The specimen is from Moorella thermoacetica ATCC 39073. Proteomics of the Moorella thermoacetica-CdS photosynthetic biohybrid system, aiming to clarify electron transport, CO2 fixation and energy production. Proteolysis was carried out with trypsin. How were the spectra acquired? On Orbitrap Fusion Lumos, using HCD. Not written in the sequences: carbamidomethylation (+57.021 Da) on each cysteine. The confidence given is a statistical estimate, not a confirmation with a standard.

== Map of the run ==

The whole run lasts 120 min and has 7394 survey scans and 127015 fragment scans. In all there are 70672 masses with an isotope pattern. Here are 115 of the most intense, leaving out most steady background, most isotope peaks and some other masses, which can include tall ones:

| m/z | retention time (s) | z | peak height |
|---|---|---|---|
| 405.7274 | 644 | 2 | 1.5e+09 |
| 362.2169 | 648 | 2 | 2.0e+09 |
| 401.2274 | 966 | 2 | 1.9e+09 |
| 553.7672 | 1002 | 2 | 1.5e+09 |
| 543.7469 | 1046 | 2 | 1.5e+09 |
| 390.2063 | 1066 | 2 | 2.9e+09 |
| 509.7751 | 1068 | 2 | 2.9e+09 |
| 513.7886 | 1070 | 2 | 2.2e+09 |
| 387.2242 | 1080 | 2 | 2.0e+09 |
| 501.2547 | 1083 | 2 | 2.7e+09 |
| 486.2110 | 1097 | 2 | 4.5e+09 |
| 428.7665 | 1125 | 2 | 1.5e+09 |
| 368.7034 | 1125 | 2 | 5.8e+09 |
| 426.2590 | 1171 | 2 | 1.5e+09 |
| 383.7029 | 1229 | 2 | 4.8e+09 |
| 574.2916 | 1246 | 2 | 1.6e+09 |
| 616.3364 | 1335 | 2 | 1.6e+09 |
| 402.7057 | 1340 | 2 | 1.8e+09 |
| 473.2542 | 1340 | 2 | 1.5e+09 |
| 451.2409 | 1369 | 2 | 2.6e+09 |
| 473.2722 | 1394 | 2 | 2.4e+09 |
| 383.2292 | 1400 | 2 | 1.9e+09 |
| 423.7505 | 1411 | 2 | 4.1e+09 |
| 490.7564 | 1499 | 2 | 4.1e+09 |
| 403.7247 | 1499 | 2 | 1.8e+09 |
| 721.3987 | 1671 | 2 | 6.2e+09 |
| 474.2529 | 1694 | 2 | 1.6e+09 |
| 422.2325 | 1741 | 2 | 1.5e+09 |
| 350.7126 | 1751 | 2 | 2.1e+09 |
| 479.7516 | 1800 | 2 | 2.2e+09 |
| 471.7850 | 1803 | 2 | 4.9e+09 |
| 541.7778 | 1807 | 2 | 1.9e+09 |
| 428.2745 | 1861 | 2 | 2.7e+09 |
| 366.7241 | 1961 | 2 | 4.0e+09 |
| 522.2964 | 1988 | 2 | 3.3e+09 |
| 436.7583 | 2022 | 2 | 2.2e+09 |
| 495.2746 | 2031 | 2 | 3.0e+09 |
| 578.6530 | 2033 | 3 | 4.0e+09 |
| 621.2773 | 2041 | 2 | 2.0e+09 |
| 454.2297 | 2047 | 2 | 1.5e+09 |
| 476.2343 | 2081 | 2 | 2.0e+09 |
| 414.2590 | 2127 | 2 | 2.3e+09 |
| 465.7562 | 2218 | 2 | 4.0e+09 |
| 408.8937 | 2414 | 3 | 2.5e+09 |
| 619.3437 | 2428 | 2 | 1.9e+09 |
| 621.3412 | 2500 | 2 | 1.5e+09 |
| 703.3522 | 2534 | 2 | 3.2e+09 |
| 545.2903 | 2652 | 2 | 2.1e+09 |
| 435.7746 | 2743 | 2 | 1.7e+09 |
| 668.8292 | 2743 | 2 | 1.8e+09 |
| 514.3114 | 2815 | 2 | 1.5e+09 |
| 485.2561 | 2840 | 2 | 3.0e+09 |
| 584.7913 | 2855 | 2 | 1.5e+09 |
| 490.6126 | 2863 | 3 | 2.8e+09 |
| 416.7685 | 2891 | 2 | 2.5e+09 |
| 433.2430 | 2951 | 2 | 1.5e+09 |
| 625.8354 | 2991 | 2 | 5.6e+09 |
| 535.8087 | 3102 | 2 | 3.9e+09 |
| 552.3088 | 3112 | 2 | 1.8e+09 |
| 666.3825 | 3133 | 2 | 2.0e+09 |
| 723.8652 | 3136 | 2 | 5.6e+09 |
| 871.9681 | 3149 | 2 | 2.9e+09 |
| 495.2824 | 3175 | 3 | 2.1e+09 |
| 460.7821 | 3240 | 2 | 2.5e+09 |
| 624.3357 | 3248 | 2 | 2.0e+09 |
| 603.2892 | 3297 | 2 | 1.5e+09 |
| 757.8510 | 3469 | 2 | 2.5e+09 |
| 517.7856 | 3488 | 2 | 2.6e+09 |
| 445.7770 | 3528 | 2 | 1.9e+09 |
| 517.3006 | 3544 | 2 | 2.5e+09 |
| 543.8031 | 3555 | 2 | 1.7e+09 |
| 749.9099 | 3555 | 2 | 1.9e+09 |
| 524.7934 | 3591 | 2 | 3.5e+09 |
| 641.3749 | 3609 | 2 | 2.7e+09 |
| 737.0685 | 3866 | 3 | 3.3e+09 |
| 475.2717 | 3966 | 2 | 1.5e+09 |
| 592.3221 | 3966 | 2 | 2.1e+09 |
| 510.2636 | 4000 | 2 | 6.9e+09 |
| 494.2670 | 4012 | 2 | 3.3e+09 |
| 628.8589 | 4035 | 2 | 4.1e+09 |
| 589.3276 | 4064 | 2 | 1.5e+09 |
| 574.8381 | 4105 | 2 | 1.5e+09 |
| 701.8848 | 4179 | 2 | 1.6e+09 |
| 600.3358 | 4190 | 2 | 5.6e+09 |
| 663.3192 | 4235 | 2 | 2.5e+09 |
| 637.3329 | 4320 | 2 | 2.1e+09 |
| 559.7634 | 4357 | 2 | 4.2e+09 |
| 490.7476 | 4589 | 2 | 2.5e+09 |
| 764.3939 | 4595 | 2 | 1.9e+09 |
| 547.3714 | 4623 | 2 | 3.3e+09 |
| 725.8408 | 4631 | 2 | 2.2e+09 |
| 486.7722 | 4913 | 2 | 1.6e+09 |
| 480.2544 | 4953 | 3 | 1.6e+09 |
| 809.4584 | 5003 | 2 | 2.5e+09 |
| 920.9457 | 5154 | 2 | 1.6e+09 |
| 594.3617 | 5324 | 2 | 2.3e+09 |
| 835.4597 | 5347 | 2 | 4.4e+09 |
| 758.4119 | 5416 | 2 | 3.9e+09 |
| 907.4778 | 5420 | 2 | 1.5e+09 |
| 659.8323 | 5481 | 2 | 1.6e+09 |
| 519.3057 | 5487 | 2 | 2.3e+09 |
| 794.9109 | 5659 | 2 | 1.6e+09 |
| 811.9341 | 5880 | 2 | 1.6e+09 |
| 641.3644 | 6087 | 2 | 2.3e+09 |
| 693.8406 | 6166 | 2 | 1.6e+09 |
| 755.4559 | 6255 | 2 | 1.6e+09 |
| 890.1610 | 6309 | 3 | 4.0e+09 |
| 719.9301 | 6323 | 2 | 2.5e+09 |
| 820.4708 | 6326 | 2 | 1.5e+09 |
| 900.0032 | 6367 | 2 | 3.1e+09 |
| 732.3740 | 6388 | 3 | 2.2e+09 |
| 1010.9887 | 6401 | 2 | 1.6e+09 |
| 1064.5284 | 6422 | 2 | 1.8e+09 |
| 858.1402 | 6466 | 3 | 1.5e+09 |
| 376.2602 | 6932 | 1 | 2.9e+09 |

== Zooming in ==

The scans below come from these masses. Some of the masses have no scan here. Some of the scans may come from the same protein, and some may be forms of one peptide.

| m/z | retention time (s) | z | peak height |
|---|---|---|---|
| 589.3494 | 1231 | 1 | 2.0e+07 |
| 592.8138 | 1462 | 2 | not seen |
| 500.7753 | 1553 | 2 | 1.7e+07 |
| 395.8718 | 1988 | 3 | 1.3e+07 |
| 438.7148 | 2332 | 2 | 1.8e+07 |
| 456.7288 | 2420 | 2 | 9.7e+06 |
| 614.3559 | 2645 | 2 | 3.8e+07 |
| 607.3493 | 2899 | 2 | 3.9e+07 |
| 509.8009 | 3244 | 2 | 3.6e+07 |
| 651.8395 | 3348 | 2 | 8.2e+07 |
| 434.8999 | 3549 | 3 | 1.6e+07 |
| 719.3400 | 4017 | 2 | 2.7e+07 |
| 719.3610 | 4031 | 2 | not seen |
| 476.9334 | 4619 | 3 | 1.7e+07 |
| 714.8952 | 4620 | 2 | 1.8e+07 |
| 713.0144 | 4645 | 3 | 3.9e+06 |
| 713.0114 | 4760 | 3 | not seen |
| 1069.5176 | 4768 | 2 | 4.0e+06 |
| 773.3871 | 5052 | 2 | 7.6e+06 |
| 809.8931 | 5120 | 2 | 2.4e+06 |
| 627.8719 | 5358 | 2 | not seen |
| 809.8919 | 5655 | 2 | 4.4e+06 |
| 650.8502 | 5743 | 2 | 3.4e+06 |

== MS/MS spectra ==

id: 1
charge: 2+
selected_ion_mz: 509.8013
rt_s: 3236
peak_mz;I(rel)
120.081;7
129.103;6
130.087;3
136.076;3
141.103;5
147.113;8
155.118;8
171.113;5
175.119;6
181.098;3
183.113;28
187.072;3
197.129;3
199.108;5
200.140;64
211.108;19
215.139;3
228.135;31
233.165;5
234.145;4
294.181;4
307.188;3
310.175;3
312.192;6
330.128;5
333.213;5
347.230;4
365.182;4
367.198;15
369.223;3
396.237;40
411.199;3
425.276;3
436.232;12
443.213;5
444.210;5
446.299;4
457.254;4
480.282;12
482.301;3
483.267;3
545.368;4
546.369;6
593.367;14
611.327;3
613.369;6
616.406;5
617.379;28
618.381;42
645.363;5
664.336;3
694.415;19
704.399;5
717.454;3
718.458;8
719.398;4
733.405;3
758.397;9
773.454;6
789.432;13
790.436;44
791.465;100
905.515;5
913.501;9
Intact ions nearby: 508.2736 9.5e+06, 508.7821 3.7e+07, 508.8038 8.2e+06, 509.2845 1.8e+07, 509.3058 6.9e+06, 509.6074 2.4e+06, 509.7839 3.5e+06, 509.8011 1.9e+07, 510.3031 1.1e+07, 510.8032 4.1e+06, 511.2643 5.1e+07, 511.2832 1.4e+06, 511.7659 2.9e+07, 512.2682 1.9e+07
Likeliest peptide: LNPTLLGYK
Posterior probability: 99%
Source protein: FAD dependent oxidoreductase (Moth_1949, Q2RH42)
Annotation: 791.465 = y7; 200.140 = a2; 396.237 = y7^2; 228.135 = b2; 211.108 = b2-NH3; 694.415 = y6; 367.198 = y3; 593.367 = y5; 480.282 = y4; 147.113 = y1; 312.192 = internal PTL; 773.454 = y7-H2O; 129.103 = y1-H2O; 199.108 = internal PT; 905.515 = y8; 171.113 = internal LG; 645.363 = internal PTLLGY; 294.181 = internal PTL-H2O; 136.076 = imm. Y; 130.087 = y1-NH3; 425.276 = internal PTLL; 215.139 = internal TL; 482.301 = internal PTLLG; 310.175 = y2; 181.098 = internal PT-H2O; 197.129 = internal TL-H2O
Another precursor seems to contribute: EGLTAVISVK/2 at m/z 508.80, with 187.072 = b2; 333.213 = y3; 446.299 = y4; 545.368 = y5; 616.406 = y6; 717.454 = y7

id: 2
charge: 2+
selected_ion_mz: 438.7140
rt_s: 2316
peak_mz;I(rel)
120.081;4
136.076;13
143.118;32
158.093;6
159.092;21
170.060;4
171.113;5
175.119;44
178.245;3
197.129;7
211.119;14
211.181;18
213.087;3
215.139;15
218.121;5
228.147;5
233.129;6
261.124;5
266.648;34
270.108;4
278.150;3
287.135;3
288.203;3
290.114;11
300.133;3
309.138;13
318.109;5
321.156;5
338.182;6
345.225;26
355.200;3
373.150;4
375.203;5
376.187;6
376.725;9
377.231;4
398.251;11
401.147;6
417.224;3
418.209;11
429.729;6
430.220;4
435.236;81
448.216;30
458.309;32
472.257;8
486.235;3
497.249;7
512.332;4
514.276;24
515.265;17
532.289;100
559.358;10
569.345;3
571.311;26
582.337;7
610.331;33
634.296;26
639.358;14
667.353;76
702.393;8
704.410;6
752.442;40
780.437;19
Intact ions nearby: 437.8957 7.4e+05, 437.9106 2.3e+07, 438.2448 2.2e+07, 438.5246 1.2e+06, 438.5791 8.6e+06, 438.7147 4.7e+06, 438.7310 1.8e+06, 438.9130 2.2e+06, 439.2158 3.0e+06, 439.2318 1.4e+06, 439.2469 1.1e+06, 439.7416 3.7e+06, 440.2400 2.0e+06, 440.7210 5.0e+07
Likeliest peptide: ELWGTDR
Posterior probability: 95%
Source protein: FAD dependent oxidoreductase (Moth_1949, Q2RH42)
Annotation: 175.119 = y1; 448.216 = y4; 634.296 = y5; 159.092 = imm. W; 215.139 = a2; 309.138 = y5-NH3^2; 158.093 = y1-NH3; 486.235 = b4
Another precursor seems to contribute: GLARPDGLPPYR/3 at m/z 437.91, with 171.113 = b2; 338.182 = y2; 398.251 = b4; 435.236 = y3; 532.289 = y4; 610.331 = b6; 667.353 = b7; 702.393 = y6; 780.437 = b8

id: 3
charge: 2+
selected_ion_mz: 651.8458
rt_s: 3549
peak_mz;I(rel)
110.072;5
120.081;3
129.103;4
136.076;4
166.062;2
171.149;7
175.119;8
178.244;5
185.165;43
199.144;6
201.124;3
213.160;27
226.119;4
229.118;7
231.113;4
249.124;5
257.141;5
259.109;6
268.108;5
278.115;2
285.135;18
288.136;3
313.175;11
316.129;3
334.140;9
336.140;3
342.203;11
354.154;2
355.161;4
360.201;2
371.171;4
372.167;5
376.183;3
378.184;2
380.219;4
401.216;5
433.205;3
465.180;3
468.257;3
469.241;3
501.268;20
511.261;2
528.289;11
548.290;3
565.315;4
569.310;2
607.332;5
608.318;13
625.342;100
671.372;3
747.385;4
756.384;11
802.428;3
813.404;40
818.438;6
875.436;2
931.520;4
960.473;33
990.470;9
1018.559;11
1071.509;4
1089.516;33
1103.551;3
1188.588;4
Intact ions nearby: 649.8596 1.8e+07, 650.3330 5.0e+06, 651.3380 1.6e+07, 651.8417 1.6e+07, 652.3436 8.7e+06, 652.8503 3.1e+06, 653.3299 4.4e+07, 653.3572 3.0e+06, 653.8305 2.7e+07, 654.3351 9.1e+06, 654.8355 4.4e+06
Likeliest peptide: FHSIFGLPQEK
Posterior probability: 90%
Source protein: FAD dependent oxidoreductase (Moth_1949, Q2RH42)
Annotation: 501.268 = y4; 285.135 = b2; 1018.559 = y9; 818.438 = y7; 110.072 = imm. H; 257.141 = a2; 372.167 = b3; 401.216 = y7-NH3^2; 129.103 = y1-H2O; 931.520 = y8; 120.081 = imm. F; 802.428 = b7; 671.372 = y6; 569.310 = y10-H2O^2; 354.154 = b3-H2O
Another precursor seems to contribute: IVEFGMPPAGQR/2 at m/z 651.34, with 175.119 = y1; 213.160 = b2; 342.203 = b3; 360.201 = y3; 528.289 = y5; 625.342 = y6; 756.384 = y7; 813.404 = y8; 960.473 = y9; 1089.516 = y10; 1188.588 = y11

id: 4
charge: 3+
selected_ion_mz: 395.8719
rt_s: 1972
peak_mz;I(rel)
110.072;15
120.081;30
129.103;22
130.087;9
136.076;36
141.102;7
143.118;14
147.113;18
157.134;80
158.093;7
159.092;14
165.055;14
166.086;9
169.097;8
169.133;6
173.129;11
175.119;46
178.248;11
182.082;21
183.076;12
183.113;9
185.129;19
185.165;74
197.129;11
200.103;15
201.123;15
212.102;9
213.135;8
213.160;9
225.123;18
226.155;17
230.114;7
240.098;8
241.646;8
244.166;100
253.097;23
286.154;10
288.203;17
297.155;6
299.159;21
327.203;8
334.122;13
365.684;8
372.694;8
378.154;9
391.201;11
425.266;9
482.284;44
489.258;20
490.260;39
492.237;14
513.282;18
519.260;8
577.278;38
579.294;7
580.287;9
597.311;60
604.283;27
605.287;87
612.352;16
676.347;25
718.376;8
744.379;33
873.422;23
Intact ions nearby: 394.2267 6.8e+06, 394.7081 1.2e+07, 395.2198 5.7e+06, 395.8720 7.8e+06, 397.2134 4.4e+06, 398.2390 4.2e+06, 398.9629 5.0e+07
Likeliest peptide: LAQEFN(+0.98)GHLR
Posterior probability: 99%
Source protein: FAD dependent oxidoreductase (Moth_1949, Q2RH42)
Annotation: 157.134 = a2; 597.311 = y5; 175.119 = y1; 482.284 = y4; 744.379 = y6; 120.081 = imm. F; 873.422 = y7; 299.159 = y5^2; 185.129 = b2; 288.203 = y2; 110.072 = imm. H; 492.237 = y8-H2O^2; 580.287 = y5-NH3; 425.266 = y3; 372.694 = y6^2; 213.135 = y3^2; 241.646 = y4^2; 158.093 = y1-NH3

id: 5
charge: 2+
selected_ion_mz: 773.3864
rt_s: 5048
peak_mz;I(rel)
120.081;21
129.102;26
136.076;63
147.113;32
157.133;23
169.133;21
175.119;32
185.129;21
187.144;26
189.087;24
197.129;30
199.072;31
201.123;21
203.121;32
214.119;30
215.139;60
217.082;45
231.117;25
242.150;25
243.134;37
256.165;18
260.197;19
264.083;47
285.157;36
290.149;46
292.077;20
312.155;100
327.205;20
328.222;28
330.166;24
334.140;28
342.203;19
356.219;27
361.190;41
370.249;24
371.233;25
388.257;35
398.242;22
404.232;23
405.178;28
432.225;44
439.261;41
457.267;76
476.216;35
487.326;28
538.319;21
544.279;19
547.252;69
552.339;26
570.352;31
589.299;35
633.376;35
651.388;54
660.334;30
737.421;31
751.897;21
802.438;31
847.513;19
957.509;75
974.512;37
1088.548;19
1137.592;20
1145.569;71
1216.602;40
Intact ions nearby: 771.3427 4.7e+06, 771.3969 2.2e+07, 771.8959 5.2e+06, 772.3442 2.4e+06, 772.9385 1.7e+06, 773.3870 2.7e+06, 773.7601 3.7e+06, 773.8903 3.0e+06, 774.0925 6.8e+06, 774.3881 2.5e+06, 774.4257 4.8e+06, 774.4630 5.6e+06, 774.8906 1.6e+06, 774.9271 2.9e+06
Likeliest peptide: DTLAGMGYSYVQLK
Posterior probability: 99%
Source protein: FAD dependent oxidoreductase (Moth_1949, Q2RH42)
Annotation: 312.155 = b3-H2O; 957.509 = y8; 1145.569 = y10; 136.076 = imm. Y; 217.082 = b2; 1216.602 = y11; 388.257 = y3; 147.113 = y1; 199.072 = b2-H2O; 737.421 = y6; 487.326 = y4; 129.102 = y1-H2O; 371.233 = y3-NH3; 242.150 = internal LAG; 330.166 = b3; 189.087 = a2; 370.249 = y3-H2O; 1088.548 = y9; 260.197 = y2

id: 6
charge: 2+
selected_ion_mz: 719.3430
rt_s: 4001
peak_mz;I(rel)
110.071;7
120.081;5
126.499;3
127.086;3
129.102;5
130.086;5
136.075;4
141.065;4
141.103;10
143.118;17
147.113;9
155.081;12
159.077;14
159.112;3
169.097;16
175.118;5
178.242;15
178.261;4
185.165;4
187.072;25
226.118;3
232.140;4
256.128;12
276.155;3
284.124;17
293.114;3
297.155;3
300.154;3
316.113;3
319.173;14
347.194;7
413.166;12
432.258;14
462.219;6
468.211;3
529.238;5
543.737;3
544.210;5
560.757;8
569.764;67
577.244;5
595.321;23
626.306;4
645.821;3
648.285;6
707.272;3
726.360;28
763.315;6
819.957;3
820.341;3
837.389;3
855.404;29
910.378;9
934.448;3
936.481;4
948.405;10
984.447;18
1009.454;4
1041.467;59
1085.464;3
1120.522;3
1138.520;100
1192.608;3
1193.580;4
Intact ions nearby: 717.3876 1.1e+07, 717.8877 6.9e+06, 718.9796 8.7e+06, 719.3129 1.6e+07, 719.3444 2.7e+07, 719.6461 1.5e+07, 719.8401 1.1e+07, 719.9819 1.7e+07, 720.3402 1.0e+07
Likeliest peptide: GELPGEEMYLSGR
Posterior probability: 90%
Source protein: FAD dependent oxidoreductase (Moth_1949, Q2RH42)
Annotation: 1138.520 = y10; 569.764 = y10^2; 1041.467 = y9; 855.404 = y7; 726.360 = y6; 187.072 = b2; 595.321 = y5; 984.447 = y8; 284.124 = internal PGE; 159.077 = a2; 319.173 = y3; 432.258 = y4; 413.166 = internal PGEE; 155.081 = internal PG; 560.757 = y10-H2O^2; 544.210 = internal PGEEM; 175.118 = y1; 232.140 = y2; 626.306 = y11^2; 136.075 = imm. Y; 316.113 = internal GEE; 300.154 = b3; 837.389 = y7-H2O; 127.086 = internal PG-CO; 707.272 = internal PGEEMY

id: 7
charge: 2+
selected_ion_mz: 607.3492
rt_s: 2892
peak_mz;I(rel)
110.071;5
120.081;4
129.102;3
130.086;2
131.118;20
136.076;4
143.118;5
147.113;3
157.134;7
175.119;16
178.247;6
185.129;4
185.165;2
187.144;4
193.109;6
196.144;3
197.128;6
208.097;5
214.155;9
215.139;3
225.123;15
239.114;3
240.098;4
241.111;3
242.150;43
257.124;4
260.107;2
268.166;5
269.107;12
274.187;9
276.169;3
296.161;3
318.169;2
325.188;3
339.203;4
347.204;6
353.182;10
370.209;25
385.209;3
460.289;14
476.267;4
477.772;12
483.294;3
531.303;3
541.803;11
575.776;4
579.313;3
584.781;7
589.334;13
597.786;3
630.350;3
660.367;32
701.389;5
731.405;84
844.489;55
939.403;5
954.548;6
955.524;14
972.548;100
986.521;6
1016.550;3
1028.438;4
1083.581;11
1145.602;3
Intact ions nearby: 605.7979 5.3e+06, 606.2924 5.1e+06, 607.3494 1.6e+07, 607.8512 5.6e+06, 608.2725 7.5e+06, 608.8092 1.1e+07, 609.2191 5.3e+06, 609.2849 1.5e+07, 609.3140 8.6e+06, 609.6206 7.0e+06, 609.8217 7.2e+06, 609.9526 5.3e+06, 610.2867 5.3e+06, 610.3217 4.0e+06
Likeliest peptide: LQQIAAELATR
Posterior probability: 99%
Source protein: FAD dependent oxidoreductase (Moth_1949, Q2RH42)
Annotation: 972.548 = y9; 731.405 = y7; 844.489 = y8; 242.150 = b2; 660.367 = y6; 370.209 = b3; 175.119 = y1; 225.123 = b2-NH3; 955.524 = y9-NH3; 460.289 = y4; 589.334 = y5; 477.772 = y9-H2O^2; 541.803 = y10-H2O^2; 1083.581 = y10-NH3; 353.182 = b3-NH3; 214.155 = a2; 157.134 = internal IA-CO; 347.204 = y3; 185.129 = internal IA; 257.124 = internal QQ; 276.169 = y2; 385.209 = internal IAAE; 483.294 = b4

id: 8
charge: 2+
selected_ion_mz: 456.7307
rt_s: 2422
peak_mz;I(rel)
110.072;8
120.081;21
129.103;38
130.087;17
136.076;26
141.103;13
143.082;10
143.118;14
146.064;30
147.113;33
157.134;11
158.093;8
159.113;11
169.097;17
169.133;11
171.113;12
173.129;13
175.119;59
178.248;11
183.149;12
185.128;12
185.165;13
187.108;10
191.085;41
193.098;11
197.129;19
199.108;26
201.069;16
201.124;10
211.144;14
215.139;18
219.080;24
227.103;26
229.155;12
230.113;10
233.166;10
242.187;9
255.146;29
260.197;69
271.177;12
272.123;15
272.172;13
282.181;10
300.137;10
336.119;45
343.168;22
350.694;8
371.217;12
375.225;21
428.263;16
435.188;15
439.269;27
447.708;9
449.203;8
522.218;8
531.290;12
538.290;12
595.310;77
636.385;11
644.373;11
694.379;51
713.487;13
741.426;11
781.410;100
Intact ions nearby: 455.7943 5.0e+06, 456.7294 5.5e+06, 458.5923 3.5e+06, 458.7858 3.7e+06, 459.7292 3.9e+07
Likeliest peptide: MSVGYDLK
Posterior probability: 99%
Source protein: FAD dependent oxidoreductase (Moth_1949, Q2RH42)
Annotation: 781.410 = y7; 595.310 = y5; 260.197 = y2; 694.379 = y6; 336.119 = internal GYD; 191.085 = a2; 129.103 = y1-H2O; 147.113 = y1; 136.076 = imm. Y; 219.080 = b2; 375.225 = y3; 130.087 = y1-NH3; 201.069 = b2-H2O; 435.188 = internal VGYD; 538.290 = y4; 300.137 = b3-H2O; 242.187 = y2-H2O; 449.203 = internal GYDL

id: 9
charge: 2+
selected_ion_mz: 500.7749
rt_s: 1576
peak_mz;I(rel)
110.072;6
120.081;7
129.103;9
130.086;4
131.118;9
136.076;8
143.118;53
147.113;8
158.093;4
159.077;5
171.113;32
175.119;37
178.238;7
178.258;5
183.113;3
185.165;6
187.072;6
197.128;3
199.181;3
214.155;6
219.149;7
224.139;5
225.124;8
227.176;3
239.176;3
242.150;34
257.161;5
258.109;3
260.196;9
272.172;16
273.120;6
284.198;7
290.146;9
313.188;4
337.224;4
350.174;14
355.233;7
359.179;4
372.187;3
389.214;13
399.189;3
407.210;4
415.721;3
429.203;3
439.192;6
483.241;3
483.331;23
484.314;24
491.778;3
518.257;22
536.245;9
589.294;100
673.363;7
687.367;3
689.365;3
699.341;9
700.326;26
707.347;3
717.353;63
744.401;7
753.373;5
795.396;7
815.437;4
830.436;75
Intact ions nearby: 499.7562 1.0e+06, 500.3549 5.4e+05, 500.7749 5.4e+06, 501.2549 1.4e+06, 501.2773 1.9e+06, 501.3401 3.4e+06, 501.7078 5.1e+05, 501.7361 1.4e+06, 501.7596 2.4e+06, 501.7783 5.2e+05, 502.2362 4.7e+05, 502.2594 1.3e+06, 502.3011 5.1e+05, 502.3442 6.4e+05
Likeliest peptide: AVLQAEVDR
Posterior probability: 99%
Source protein: FAD dependent oxidoreductase (Moth_1949, Q2RH42)
Annotation: 589.294 = y5; 830.436 = y7; 717.353 = y6; 143.118 = a2; 175.119 = y1; 242.150 = internal LQ; 171.113 = b2; 700.326 = y6-NH3; 518.257 = y4; 350.174 = y6-H2O^2; 389.214 = y3; 699.341 = y6-H2O; 290.146 = y2; 284.198 = b3; 214.155 = internal LQ-CO; 273.120 = y2-NH3; 407.210 = y7-NH3^2; 313.188 = internal LQA; 359.179 = y6^2; 158.093 = y1-NH3; 415.721 = y7^2; 372.187 = y3-NH3
Another precursor seems to contribute: DAAAGDVQVR/2 at m/z 501.26, with 187.072 = b2; 258.109 = b3; 673.363 = y6; 744.401 = y7; 815.437 = y8

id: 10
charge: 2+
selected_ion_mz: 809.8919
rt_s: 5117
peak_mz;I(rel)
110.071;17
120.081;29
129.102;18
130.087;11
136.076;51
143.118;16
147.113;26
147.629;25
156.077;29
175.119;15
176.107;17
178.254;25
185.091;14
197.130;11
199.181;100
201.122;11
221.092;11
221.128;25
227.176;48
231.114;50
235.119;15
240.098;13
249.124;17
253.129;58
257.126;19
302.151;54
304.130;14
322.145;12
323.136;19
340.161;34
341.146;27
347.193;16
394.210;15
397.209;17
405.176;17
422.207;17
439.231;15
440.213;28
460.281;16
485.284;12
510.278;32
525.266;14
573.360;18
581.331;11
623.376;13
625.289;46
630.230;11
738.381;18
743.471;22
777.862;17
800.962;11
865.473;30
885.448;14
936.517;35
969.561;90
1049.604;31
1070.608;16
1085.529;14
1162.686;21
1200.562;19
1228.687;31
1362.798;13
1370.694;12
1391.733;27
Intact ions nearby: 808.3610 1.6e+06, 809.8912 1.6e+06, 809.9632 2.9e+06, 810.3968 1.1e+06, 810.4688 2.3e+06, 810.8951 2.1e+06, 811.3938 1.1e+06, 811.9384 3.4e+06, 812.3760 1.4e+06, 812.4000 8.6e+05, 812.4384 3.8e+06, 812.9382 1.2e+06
Likeliest peptide: FTAVDAEFIDGISPH
Posterior probability: 99%
Source protein: FAD dependent oxidoreductase (Moth_1949, Q2RH42)
Annotation: 253.129 = y2; 302.151 = b3-H2O; 231.114 = b2-H2O; 625.289 = y6; 340.161 = y3; 156.077 = y1; 120.081 = imm. F; 221.128 = a2; 1200.562 = y11; 738.381 = y7; 110.071 = imm. H; 249.124 = b2; 235.119 = y2-H2O; 885.448 = y8; 1085.529 = y10

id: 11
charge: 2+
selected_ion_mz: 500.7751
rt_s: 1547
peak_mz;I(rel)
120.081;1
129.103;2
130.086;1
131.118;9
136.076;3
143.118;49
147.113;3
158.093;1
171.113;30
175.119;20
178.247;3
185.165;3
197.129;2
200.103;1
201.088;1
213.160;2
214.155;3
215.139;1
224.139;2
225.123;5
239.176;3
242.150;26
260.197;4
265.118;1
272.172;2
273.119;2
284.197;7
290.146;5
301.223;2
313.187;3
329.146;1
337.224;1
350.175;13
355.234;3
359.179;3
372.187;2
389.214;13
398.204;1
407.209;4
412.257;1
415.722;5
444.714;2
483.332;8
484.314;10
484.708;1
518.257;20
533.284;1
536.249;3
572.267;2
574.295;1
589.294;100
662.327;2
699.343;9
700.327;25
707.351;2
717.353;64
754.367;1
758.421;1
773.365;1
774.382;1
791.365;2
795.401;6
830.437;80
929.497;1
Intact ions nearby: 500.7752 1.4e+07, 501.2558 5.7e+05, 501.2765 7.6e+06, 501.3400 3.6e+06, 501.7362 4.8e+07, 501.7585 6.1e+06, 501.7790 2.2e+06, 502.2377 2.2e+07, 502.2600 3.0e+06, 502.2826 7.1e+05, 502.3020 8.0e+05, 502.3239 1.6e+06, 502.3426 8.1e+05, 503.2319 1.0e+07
The same precursor as scan 9 and at about the same time. Recurring here: scan 9's y2, y3, y4, y5, y6, y6^2, y7 and y7^2.
Likeliest peptide: AVLQAEVDR
Posterior probability: 99%
Source protein: FAD dependent oxidoreductase (Moth_1949, Q2RH42)
Annotation: 589.294 = y5; 830.437 = y7; 717.353 = y6; 143.118 = a2; 171.113 = b2; 242.150 = internal LQ; 700.327 = y6-NH3; 518.257 = y4; 175.119 = y1; 389.214 = y3; 350.175 = y6-H2O^2; 699.343 = y6-H2O; 284.197 = b3; 290.146 = y2; 415.722 = y7^2; 407.209 = y7-NH3^2; 313.187 = internal LQA; 185.165 = internal VL-CO; 214.155 = internal LQ-CO; 359.179 = y6^2; 273.119 = y2-NH3; 372.187 = y3-NH3; 213.160 = internal VL; 572.267 = y5-NH3; 200.103 = internal QA; 412.257 = b4; 929.497 = y8; 329.146 = internal QAE; 158.093 = y1-NH3; 201.088 = internal AE

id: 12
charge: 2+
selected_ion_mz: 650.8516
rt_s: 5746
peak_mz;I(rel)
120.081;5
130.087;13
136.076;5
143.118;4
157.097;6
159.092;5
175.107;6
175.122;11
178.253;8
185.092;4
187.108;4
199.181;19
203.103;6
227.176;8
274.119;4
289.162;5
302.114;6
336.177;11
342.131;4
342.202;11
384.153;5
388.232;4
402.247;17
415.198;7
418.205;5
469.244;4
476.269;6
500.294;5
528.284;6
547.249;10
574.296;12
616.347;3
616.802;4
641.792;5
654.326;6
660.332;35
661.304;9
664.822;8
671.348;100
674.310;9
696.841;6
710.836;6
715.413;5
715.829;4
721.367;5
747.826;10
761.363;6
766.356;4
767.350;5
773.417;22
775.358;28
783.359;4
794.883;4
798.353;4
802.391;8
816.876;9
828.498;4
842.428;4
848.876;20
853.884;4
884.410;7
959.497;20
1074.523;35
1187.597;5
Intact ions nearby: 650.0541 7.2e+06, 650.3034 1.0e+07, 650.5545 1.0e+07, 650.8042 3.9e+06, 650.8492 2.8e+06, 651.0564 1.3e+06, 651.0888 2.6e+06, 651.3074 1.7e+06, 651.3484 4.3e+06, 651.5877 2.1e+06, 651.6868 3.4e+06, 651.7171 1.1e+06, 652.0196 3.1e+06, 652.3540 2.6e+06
Likeliest peptide: LLDWILEENR
Posterior probability: 99%
Source protein: FAD dependent oxidoreductase (Moth_1949, Q2RH42)
Annotation: 1074.523 = y8; 660.332 = y5; 773.417 = y6; 959.497 = y7; 199.181 = a2; 342.202 = b3; 547.249 = y4; 227.176 = b2; 415.198 = internal LDW; 528.284 = b4; 289.162 = y2; 1187.597 = y9; 418.205 = y3; 159.092 = imm. W

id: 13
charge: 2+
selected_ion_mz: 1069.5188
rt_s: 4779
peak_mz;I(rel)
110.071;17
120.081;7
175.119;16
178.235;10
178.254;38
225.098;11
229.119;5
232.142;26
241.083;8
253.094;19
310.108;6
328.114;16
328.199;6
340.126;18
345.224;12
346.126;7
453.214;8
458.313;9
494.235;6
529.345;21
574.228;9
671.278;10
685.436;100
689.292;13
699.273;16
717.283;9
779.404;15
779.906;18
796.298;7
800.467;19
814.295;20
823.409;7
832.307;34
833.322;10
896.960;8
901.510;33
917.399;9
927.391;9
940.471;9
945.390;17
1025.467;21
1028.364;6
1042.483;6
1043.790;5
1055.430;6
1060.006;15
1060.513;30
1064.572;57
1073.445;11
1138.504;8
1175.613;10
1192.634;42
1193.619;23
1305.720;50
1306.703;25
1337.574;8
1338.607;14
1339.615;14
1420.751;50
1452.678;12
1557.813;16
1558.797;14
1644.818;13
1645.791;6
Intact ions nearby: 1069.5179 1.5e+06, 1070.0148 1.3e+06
Likeliest peptide: EESFSHDLQYTDGVALIGR as its M+1 isotope
Posterior probability: 99%
Source protein: FAD dependent oxidoreductase (Moth_1949, Q2RH42)
Annotation: 685.436 = y7; 1064.572 = y10; 1420.751 = y13; 1305.720 = y12; 1192.634 = y11; 832.307 = b7; 901.510 = y9; 1060.513 = parent-NH3^2; 232.142 = y2; 529.345 = y5; 814.295 = b7-H2O; 800.467 = y8; 253.094 = internal HD; 340.126 = internal SHD; 779.906 = y14^2 iso1; 110.071 = imm. H; 945.390 = b8; 699.273 = b6-H2O; 328.114 = b3-H2O; 175.119 = y1; 1557.813 = y14; 1060.006 = parent-H2O^2; 779.404 = y14^2; 1644.818 = y15; 689.292 = a6; 345.224 = y3; 225.098 = internal SH; 1073.445 = b9; 1175.613 = y11-NH3; 927.391 = b8-H2O; 717.283 = b6; 917.399 = a8; 458.313 = y4; 1337.574 = b11; 241.083 = b2-H2O; 120.081 = imm. F; 346.126 = b3; 1055.430 = b9-H2O; 494.235 = internal HDLQ; 328.199 = y3-NH3; 229.119 = internal DL

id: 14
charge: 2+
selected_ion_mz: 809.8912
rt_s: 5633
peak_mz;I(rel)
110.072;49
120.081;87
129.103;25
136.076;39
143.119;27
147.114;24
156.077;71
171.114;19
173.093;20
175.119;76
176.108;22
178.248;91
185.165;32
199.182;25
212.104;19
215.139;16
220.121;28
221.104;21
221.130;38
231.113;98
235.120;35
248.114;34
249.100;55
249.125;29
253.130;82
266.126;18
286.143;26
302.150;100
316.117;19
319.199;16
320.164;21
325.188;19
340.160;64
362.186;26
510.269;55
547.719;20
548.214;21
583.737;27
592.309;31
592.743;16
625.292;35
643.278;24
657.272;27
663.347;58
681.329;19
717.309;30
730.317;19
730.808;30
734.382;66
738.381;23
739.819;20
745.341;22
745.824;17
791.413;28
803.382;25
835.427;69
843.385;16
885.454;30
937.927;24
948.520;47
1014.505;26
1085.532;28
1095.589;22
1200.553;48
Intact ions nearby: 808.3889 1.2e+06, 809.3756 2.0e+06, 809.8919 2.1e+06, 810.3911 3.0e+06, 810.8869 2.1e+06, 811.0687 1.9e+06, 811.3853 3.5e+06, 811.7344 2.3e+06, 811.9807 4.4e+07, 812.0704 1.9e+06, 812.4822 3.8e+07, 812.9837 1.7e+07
Same precursor as scan 10, but 9 min later. The peaks in common include scan 10's y1, y2, y3, y6, y7, y8, y10 and y11.
Likeliest peptide: FTAVDAEFIDGISPH
Posterior probability: 99%
Source protein: FAD dependent oxidoreductase (Moth_1949, Q2RH42)
Annotation: 302.150 = b3-H2O; 231.113 = b2-H2O; 120.081 = imm. F; 253.130 = y2; 156.077 = y1; 340.160 = y3; 510.269 = y5; 110.072 = imm. H; 1200.553 = y11; 221.130 = a2; 235.120 = y2-H2O; 625.292 = y6; 885.454 = y8; 249.125 = b2; 1085.532 = y10; 1014.505 = y9; 286.143 = internal AVD; 738.381 = y7; 320.164 = b3; 316.117 = internal DAE

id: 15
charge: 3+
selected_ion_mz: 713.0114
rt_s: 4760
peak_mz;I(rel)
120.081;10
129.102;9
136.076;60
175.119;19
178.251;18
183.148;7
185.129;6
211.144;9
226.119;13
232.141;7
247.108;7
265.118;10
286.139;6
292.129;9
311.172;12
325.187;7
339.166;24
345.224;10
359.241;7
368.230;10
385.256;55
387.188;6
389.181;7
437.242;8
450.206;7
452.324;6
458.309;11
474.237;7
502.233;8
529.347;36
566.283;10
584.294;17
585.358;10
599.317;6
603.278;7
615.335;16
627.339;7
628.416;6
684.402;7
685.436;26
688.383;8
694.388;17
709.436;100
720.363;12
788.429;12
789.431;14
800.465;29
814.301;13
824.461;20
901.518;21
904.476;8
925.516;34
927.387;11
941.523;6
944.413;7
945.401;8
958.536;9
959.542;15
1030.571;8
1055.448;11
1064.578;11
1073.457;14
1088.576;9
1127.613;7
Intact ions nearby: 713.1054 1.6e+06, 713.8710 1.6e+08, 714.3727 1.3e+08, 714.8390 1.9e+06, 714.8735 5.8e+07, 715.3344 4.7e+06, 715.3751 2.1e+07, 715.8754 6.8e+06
Likeliest peptide: EESFSHDLQYTDGVALIGR
Posterior probability: 99%
Source protein: FAD dependent oxidoreductase (Moth_1949, Q2RH42)
Annotation: 136.076 = imm. Y; 529.347 = y5; 800.465 = y8; 685.436 = y7; 901.518 = y9; 175.119 = y1; 1073.457 = b9; 814.301 = b7-H2O; 458.309 = y4; 927.387 = b8-H2O; 1055.448 = b9-H2O; 1064.578 = y10; 120.081 = imm. F; 345.224 = y3; 945.401 = b8; 232.141 = y2; 628.416 = y6

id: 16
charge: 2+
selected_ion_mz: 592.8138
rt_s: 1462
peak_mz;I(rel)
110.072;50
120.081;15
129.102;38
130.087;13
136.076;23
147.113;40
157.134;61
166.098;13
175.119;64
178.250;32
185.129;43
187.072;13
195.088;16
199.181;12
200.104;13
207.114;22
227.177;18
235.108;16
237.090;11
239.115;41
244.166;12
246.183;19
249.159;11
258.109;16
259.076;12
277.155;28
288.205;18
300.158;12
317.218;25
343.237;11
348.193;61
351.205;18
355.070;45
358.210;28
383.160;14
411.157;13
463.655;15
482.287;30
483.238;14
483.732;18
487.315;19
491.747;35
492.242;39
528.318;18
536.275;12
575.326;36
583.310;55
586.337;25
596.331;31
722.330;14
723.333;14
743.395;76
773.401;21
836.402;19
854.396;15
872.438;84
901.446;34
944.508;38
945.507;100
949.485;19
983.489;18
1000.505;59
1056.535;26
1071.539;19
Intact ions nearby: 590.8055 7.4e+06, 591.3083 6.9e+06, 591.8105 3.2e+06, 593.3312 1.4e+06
Compared with scan 4, this peptide measures about 0.98 Da lighter. The peaks in common include scan 4's b2, y1, y2 and y4. Shifted by that mass: scan 4's y5 to 596.331, y6 to 743.395, y7 to 872.438.
Likeliest peptide: LAQEFNGHLR
Posterior probability: 99%
Source protein: FAD dependent oxidoreductase (Moth_1949, Q2RH42)
Annotation: 872.438 = y7; 743.395 = y6; 175.119 = y1; 157.134 = a2; 1000.505 = y8; 110.072 = imm. H; 185.129 = b2; 492.242 = y8-NH3^2; 491.747 = y8-H2O^2; 596.331 = y5; 482.287 = y4; 1071.539 = y9; 983.489 = y8-NH3; 288.205 = y2; 120.081 = imm. F; 536.275 = y9^2

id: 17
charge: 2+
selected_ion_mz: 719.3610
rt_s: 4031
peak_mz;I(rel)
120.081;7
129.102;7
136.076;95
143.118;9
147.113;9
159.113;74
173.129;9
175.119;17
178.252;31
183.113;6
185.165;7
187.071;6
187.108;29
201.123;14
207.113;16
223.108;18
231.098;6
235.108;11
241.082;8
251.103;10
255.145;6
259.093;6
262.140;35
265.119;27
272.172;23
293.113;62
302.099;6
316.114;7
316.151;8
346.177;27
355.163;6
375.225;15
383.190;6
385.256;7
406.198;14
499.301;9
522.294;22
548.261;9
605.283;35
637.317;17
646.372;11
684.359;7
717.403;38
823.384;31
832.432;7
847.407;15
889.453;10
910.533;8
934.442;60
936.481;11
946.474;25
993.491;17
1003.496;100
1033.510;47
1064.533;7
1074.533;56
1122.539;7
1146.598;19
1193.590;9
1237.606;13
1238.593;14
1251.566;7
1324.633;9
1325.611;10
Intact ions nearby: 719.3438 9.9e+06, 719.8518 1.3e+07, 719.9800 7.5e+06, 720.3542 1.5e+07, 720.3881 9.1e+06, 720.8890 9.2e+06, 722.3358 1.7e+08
Likeliest peptide: ISYAGGGDAFNLPR
Posterior probability: 99%
Source protein: FAD dependent oxidoreductase (Moth_1949, Q2RH42)
Annotation: 1003.496 = y10; 136.076 = imm. Y; 1074.533 = y11; 717.403 = y6; 346.177 = b3-H2O; 946.474 = y9; 272.172 = y2; 175.119 = y1; 201.123 = b2; 1237.606 = y12; 646.372 = y5; 889.453 = y8; 173.129 = a2; 1324.633 = y13; 499.301 = y4; 832.432 = y7; 385.256 = y3; 120.081 = imm. F; 255.145 = y2-NH3; 183.113 = b2-H2O
Another precursor seems to contribute: SVEEGLGEDFIDK/2 at m/z 719.34, with 147.113 = y1; 187.108 = b2; 262.140 = y2; 316.151 = b3; 375.225 = y3; 522.294 = y4; 637.317 = y5; 823.384 = y7; 993.491 = y9; 1122.539 = y10; 1251.566 = y11

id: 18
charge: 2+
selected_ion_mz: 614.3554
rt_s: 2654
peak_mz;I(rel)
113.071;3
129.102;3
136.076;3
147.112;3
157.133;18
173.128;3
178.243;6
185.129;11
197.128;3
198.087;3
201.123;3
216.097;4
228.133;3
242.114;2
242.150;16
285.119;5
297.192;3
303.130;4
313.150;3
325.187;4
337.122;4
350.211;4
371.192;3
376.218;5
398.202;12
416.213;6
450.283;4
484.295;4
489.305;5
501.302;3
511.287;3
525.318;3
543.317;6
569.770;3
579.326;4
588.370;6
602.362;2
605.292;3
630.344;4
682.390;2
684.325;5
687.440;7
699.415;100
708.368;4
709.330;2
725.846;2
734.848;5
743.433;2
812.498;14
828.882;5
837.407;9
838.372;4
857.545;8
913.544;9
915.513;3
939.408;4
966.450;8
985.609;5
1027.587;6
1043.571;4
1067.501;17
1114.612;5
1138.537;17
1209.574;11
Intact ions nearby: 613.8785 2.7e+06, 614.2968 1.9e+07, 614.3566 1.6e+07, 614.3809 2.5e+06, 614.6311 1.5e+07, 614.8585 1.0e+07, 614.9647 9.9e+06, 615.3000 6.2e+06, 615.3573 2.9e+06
Likeliest peptide: LSNTLPVQVTR
Posterior probability: 95%
Source protein: FAD dependent oxidoreductase (Moth_1949, Q2RH42)
Annotation: 699.415 = y6; 812.498 = y7; 398.202 = b4-H2O; 913.544 = y8; 416.213 = b4; 1027.587 = y9; 285.119 = internal SNT-H2O; 1114.612 = y10; 303.130 = internal SNT; 350.211 = y6^2; 325.187 = internal PVQ; 201.123 = b2; 511.287 = b5-H2O; 173.128 = a2; 682.390 = y6-NH3; 602.362 = y5
Another precursor seems to contribute: LAGMTGTAATEEEEFRK/3 at m/z 614.30, with 147.112 = y1; 185.129 = b2; 242.150 = b3; 450.283 = y3; 579.326 = y4; 708.368 = y5; 837.407 = y6; 966.450 = y7; 1067.501 = y8; 1138.537 = y9; 1209.574 = y10

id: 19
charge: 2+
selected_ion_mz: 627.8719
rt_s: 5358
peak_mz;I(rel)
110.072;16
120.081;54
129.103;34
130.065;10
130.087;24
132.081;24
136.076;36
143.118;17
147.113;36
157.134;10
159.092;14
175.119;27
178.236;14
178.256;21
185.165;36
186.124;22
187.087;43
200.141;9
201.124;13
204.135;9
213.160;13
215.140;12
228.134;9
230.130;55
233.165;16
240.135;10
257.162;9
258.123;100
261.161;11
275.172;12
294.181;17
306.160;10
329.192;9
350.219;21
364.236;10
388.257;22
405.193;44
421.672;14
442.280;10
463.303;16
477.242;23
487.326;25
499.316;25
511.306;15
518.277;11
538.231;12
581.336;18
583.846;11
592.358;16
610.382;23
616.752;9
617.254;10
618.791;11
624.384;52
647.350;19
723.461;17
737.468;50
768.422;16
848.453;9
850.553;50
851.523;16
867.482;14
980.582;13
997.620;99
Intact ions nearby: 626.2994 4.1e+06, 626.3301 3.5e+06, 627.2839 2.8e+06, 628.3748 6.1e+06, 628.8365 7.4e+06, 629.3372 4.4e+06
Likeliest peptide: AWFLLHVLQK
Posterior probability: 99%
Source protein: FAD dependent oxidoreductase (Moth_1949, Q2RH42)
Annotation: 258.123 = b2; 997.620 = y8; 230.130 = a2; 120.081 = imm. F; 624.384 = y5; 737.468 = y6; 850.553 = y7; 405.193 = b3; 147.113 = y1; 185.165 = internal VL-CO; 129.103 = y1-H2O; 487.326 = y4; 499.316 = y8^2; 130.087 = y1-NH3; 388.257 = y3; 350.219 = internal LHV; 110.072 = imm. H; 592.358 = y9^2; 233.165 = internal FL-CO; 463.303 = internal LLHV; 768.422 = b6; 511.306 = internal FLLH; 867.482 = b7; 159.092 = imm. W; 213.160 = internal VL; 980.582 = b8; 275.172 = y2; 518.277 = b4; 583.846 = y9-NH3^2; 261.161 = internal FL; 364.236 = internal LLH; 257.162 = y2-H2O

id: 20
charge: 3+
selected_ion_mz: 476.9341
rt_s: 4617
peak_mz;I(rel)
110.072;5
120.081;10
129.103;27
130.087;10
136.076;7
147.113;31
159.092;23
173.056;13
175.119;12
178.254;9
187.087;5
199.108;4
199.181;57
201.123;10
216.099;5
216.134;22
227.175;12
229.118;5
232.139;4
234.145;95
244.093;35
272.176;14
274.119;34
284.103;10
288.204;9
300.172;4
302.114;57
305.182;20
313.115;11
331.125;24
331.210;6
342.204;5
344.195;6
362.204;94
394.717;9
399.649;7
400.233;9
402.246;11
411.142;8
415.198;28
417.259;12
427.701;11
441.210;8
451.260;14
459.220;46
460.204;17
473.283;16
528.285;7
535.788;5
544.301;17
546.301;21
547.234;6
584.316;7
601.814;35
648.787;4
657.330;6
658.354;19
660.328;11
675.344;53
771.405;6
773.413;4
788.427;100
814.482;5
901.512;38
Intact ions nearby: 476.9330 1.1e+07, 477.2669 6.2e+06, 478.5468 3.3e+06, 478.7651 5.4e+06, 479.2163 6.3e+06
Against scan 12, this peptide measures about 128.09 Da heavier. The peaks in common include that scan's b2, b3 and b4. Shifted by that mass: scan 12's y2 to 417.259 (y3 here), y3 to 546.301 (y4 here), y4 to 675.344 (y5 here), y5 to 788.427 (y6 here), y6 to 901.512 (y7 here).
Likeliest peptide: LLDWILEENRK
Posterior probability: 99%
Source protein: FAD dependent oxidoreductase (Moth_1949, Q2RH42)
Annotation: 788.427 = y6; 199.181 = a2; 675.344 = y5; 901.512 = y7; 601.814 = y9^2; 147.113 = y1; 415.198 = internal LDW; 129.103 = y1-H2O; 159.092 = imm. W; 546.301 = y4; 658.354 = y10^2; 544.301 = y8^2; 451.260 = y7^2; 227.175 = b2; 417.259 = y3; 130.087 = y1-NH3; 394.717 = y6^2; 400.233 = y3-NH3; 528.285 = b4; 657.330 = y5-H2O; 771.405 = y6-NH3; 535.788 = y8-NH3^2; 342.204 = b3

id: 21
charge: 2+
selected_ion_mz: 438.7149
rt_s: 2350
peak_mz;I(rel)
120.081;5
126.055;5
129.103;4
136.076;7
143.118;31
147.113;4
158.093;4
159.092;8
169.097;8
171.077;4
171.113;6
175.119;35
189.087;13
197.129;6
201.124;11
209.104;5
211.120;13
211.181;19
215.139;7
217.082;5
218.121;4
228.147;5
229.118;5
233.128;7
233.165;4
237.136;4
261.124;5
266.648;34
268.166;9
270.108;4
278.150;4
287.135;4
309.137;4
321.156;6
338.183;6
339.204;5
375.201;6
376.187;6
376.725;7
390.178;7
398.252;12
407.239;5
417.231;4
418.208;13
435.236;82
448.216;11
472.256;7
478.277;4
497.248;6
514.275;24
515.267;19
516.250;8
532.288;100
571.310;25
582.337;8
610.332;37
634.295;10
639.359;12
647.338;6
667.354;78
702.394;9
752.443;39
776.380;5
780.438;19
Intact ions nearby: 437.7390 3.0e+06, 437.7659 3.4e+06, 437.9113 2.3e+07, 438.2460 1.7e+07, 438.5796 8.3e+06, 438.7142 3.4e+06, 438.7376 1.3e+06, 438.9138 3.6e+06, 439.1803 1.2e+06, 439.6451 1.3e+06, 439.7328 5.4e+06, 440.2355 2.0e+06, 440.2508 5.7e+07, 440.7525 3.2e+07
The same precursor as scan 2. The peaks in common include scan 2's y1, y4 and y5.
Likeliest peptide: ELWGTDR
Posterior probability: 90%
Source protein: FAD dependent oxidoreductase (Moth_1949, Q2RH42)
Annotation: 175.119 = y1; 448.216 = y4; 634.295 = y5; 159.092 = imm. W; 215.139 = a2; 309.137 = y5-NH3^2; 158.093 = y1-NH3
Another precursor seems to contribute: GLARPDGLPPYR/3 at m/z 437.91, with 171.113 = b2; 338.183 = y2; 398.252 = b4; 435.236 = y3; 532.288 = y4; 610.332 = b6; 667.354 = b7; 702.394 = y6; 780.438 = b8

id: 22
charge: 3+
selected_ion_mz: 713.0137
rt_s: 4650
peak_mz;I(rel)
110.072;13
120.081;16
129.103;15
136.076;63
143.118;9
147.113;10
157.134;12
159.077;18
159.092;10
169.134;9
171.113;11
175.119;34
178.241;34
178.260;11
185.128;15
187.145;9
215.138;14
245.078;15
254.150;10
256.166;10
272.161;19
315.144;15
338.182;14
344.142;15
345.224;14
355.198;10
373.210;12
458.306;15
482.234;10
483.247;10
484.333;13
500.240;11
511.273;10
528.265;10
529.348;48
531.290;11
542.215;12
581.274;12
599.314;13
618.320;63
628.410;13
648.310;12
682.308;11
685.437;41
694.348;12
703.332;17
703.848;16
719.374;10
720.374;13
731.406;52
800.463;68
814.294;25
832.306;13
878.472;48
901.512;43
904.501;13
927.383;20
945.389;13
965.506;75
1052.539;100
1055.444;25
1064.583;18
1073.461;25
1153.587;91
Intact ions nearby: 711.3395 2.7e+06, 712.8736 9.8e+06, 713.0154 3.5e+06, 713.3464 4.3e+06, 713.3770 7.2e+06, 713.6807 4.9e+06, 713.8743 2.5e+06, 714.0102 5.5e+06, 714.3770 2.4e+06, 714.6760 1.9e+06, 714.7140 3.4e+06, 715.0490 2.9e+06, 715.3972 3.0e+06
The same precursor as scan 15, but 2 min earlier. Shared peaks include that scan's y3, y4, y5, y6, y7, y8, y9 and y10.
Likeliest peptide: EESFSHDLQYTDGVALIGR
Posterior probability: 99%
Source protein: FAD dependent oxidoreductase (Moth_1949, Q2RH42)
Annotation: 800.463 = y8; 136.076 = imm. Y; 529.348 = y5; 901.512 = y9; 685.437 = y7; 175.119 = y1; 814.294 = b7-H2O; 1055.444 = b9-H2O; 1073.461 = b9; 927.383 = b8-H2O; 1064.583 = y10; 120.081 = imm. F; 458.306 = y4; 345.224 = y3; 832.306 = b7; 628.410 = y6; 110.072 = imm. H; 945.389 = b8
Another precursor seems to contribute: TGLTSSFLSQVER/2 at m/z 712.87, with 159.077 = b2; 272.161 = b3; 373.210 = b4; 531.290 = y4; 618.320 = y5; 731.406 = y6; 878.472 = y7; 965.506 = y8; 1052.539 = y9; 1153.587 = y10

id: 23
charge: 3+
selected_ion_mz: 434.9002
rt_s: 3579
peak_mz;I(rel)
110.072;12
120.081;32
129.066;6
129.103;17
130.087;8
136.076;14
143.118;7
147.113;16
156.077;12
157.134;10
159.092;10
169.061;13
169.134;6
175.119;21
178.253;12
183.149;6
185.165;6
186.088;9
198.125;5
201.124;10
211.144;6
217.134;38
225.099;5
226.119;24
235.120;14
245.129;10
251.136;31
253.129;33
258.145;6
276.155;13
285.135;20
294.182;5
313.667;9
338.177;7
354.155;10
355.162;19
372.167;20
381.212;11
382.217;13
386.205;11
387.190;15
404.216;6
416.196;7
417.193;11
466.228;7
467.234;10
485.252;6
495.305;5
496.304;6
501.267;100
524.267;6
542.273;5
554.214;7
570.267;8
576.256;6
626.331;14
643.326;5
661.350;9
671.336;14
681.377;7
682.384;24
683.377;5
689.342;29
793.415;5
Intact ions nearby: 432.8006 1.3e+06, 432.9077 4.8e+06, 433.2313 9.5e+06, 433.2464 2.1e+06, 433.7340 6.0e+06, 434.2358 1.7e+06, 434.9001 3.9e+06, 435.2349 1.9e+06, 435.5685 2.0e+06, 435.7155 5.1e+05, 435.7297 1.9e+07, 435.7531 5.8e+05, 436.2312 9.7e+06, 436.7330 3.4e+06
The same neutral mass as scan 3, at another charge and at about the same time. Shared peaks include that scan's b2, b3 and y4.
Likeliest peptide: FHSIFGLPQEK
Posterior probability: 98%
Source protein: FAD dependent oxidoreductase (Moth_1949, Q2RH42)
Annotation: 501.267 = y4; 120.081 = imm. F; 251.136 = y4^2; 689.342 = b6; 226.119 = internal PQ; 372.167 = b3; 285.135 = b2; 355.162 = internal PQE; 129.103 = y1-H2O; 147.113 = y1; 387.190 = y3-NH3; 671.336 = b6-H2O; 276.155 = y2; 110.072 = imm. H; 386.205 = y3-H2O; 201.124 = internal SI; 354.155 = b3-H2O; 661.350 = a6; 130.087 = y1-NH3; 211.144 = internal LP; 183.149 = internal LP-CO; 404.216 = y3; 258.145 = y2-H2O; 485.252 = b4; 198.125 = internal PQ-CO; 225.099 = internal HS

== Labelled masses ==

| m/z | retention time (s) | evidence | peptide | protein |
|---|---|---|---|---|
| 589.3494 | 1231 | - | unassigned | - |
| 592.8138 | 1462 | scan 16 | LAQEFNGHLR | FAD dependent oxidoreductase (Q2RH42) |
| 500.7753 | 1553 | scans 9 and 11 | AVLQAEVDR | FAD dependent oxidoreductase (Q2RH42) |
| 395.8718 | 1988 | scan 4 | LAQEFN(+0.98)GHLR | FAD dependent oxidoreductase (Q2RH42) |
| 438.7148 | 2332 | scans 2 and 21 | ELWGTDR | FAD dependent oxidoreductase (Q2RH42) |
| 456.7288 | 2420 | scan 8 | MSVGYDLK | FAD dependent oxidoreductase (Q2RH42) |
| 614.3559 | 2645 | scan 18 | LSNTLPVQVTR | FAD dependent oxidoreductase (Q2RH42) |
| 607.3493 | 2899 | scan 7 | LQQIAAELATR | FAD dependent oxidoreductase (Q2RH42) |
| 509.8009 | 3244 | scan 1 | LNPTLLGYK | FAD dependent oxidoreductase (Q2RH42) |
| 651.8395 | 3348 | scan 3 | FHSIFGLPQEK | FAD dependent oxidoreductase (Q2RH42) |
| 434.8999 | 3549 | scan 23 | FHSIFGLPQEK | FAD dependent oxidoreductase (Q2RH42) |
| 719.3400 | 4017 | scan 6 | GELPGEEMYLSGR | FAD dependent oxidoreductase (Q2RH42) |
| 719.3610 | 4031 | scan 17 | ISYAGGGDAFNLPR | FAD dependent oxidoreductase (Q2RH42) |
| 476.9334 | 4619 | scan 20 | LLDWILEENRK | FAD dependent oxidoreductase (Q2RH42) |
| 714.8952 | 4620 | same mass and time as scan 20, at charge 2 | LLDWILEENRK | FAD dependent oxidoreductase (Q2RH42) |
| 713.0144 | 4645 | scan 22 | EESFSHDLQYTDGVALIGR | FAD dependent oxidoreductase (Q2RH42) |
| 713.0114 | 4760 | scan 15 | EESFSHDLQYTDGVALIGR | FAD dependent oxidoreductase (Q2RH42) |
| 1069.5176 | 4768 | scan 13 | EESFSHDLQYTDGVALIGR as its M+1 isotope | FAD dependent oxidoreductase (Q2RH42) |
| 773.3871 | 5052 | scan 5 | DTLAGMGYSYVQLK | FAD dependent oxidoreductase (Q2RH42) |
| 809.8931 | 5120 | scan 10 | FTAVDAEFIDGISPH | FAD dependent oxidoreductase (Q2RH42) |
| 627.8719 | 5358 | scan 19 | AWFLLHVLQK | FAD dependent oxidoreductase (Q2RH42) |
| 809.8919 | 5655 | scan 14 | FTAVDAEFIDGISPH | FAD dependent oxidoreductase (Q2RH42) |
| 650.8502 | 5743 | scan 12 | LLDWILEENR | FAD dependent oxidoreductase (Q2RH42) |

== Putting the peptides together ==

- Scans 1, 2, 3, 4, 5, 6, 7, 8, 9, 10, 11, 12, 13, 14, 15, 16, 17, 18, 19, 20, 21, 22 and 23: 16 peptides of FAD dependent oxidoreductase (Moth_1949, Q2RH42). These scans cover residues 13-34, 125-141, 148-155, 183-206, 243-251, 255-287, 303-326, 339-362 and 386-396 of its 1016 residues.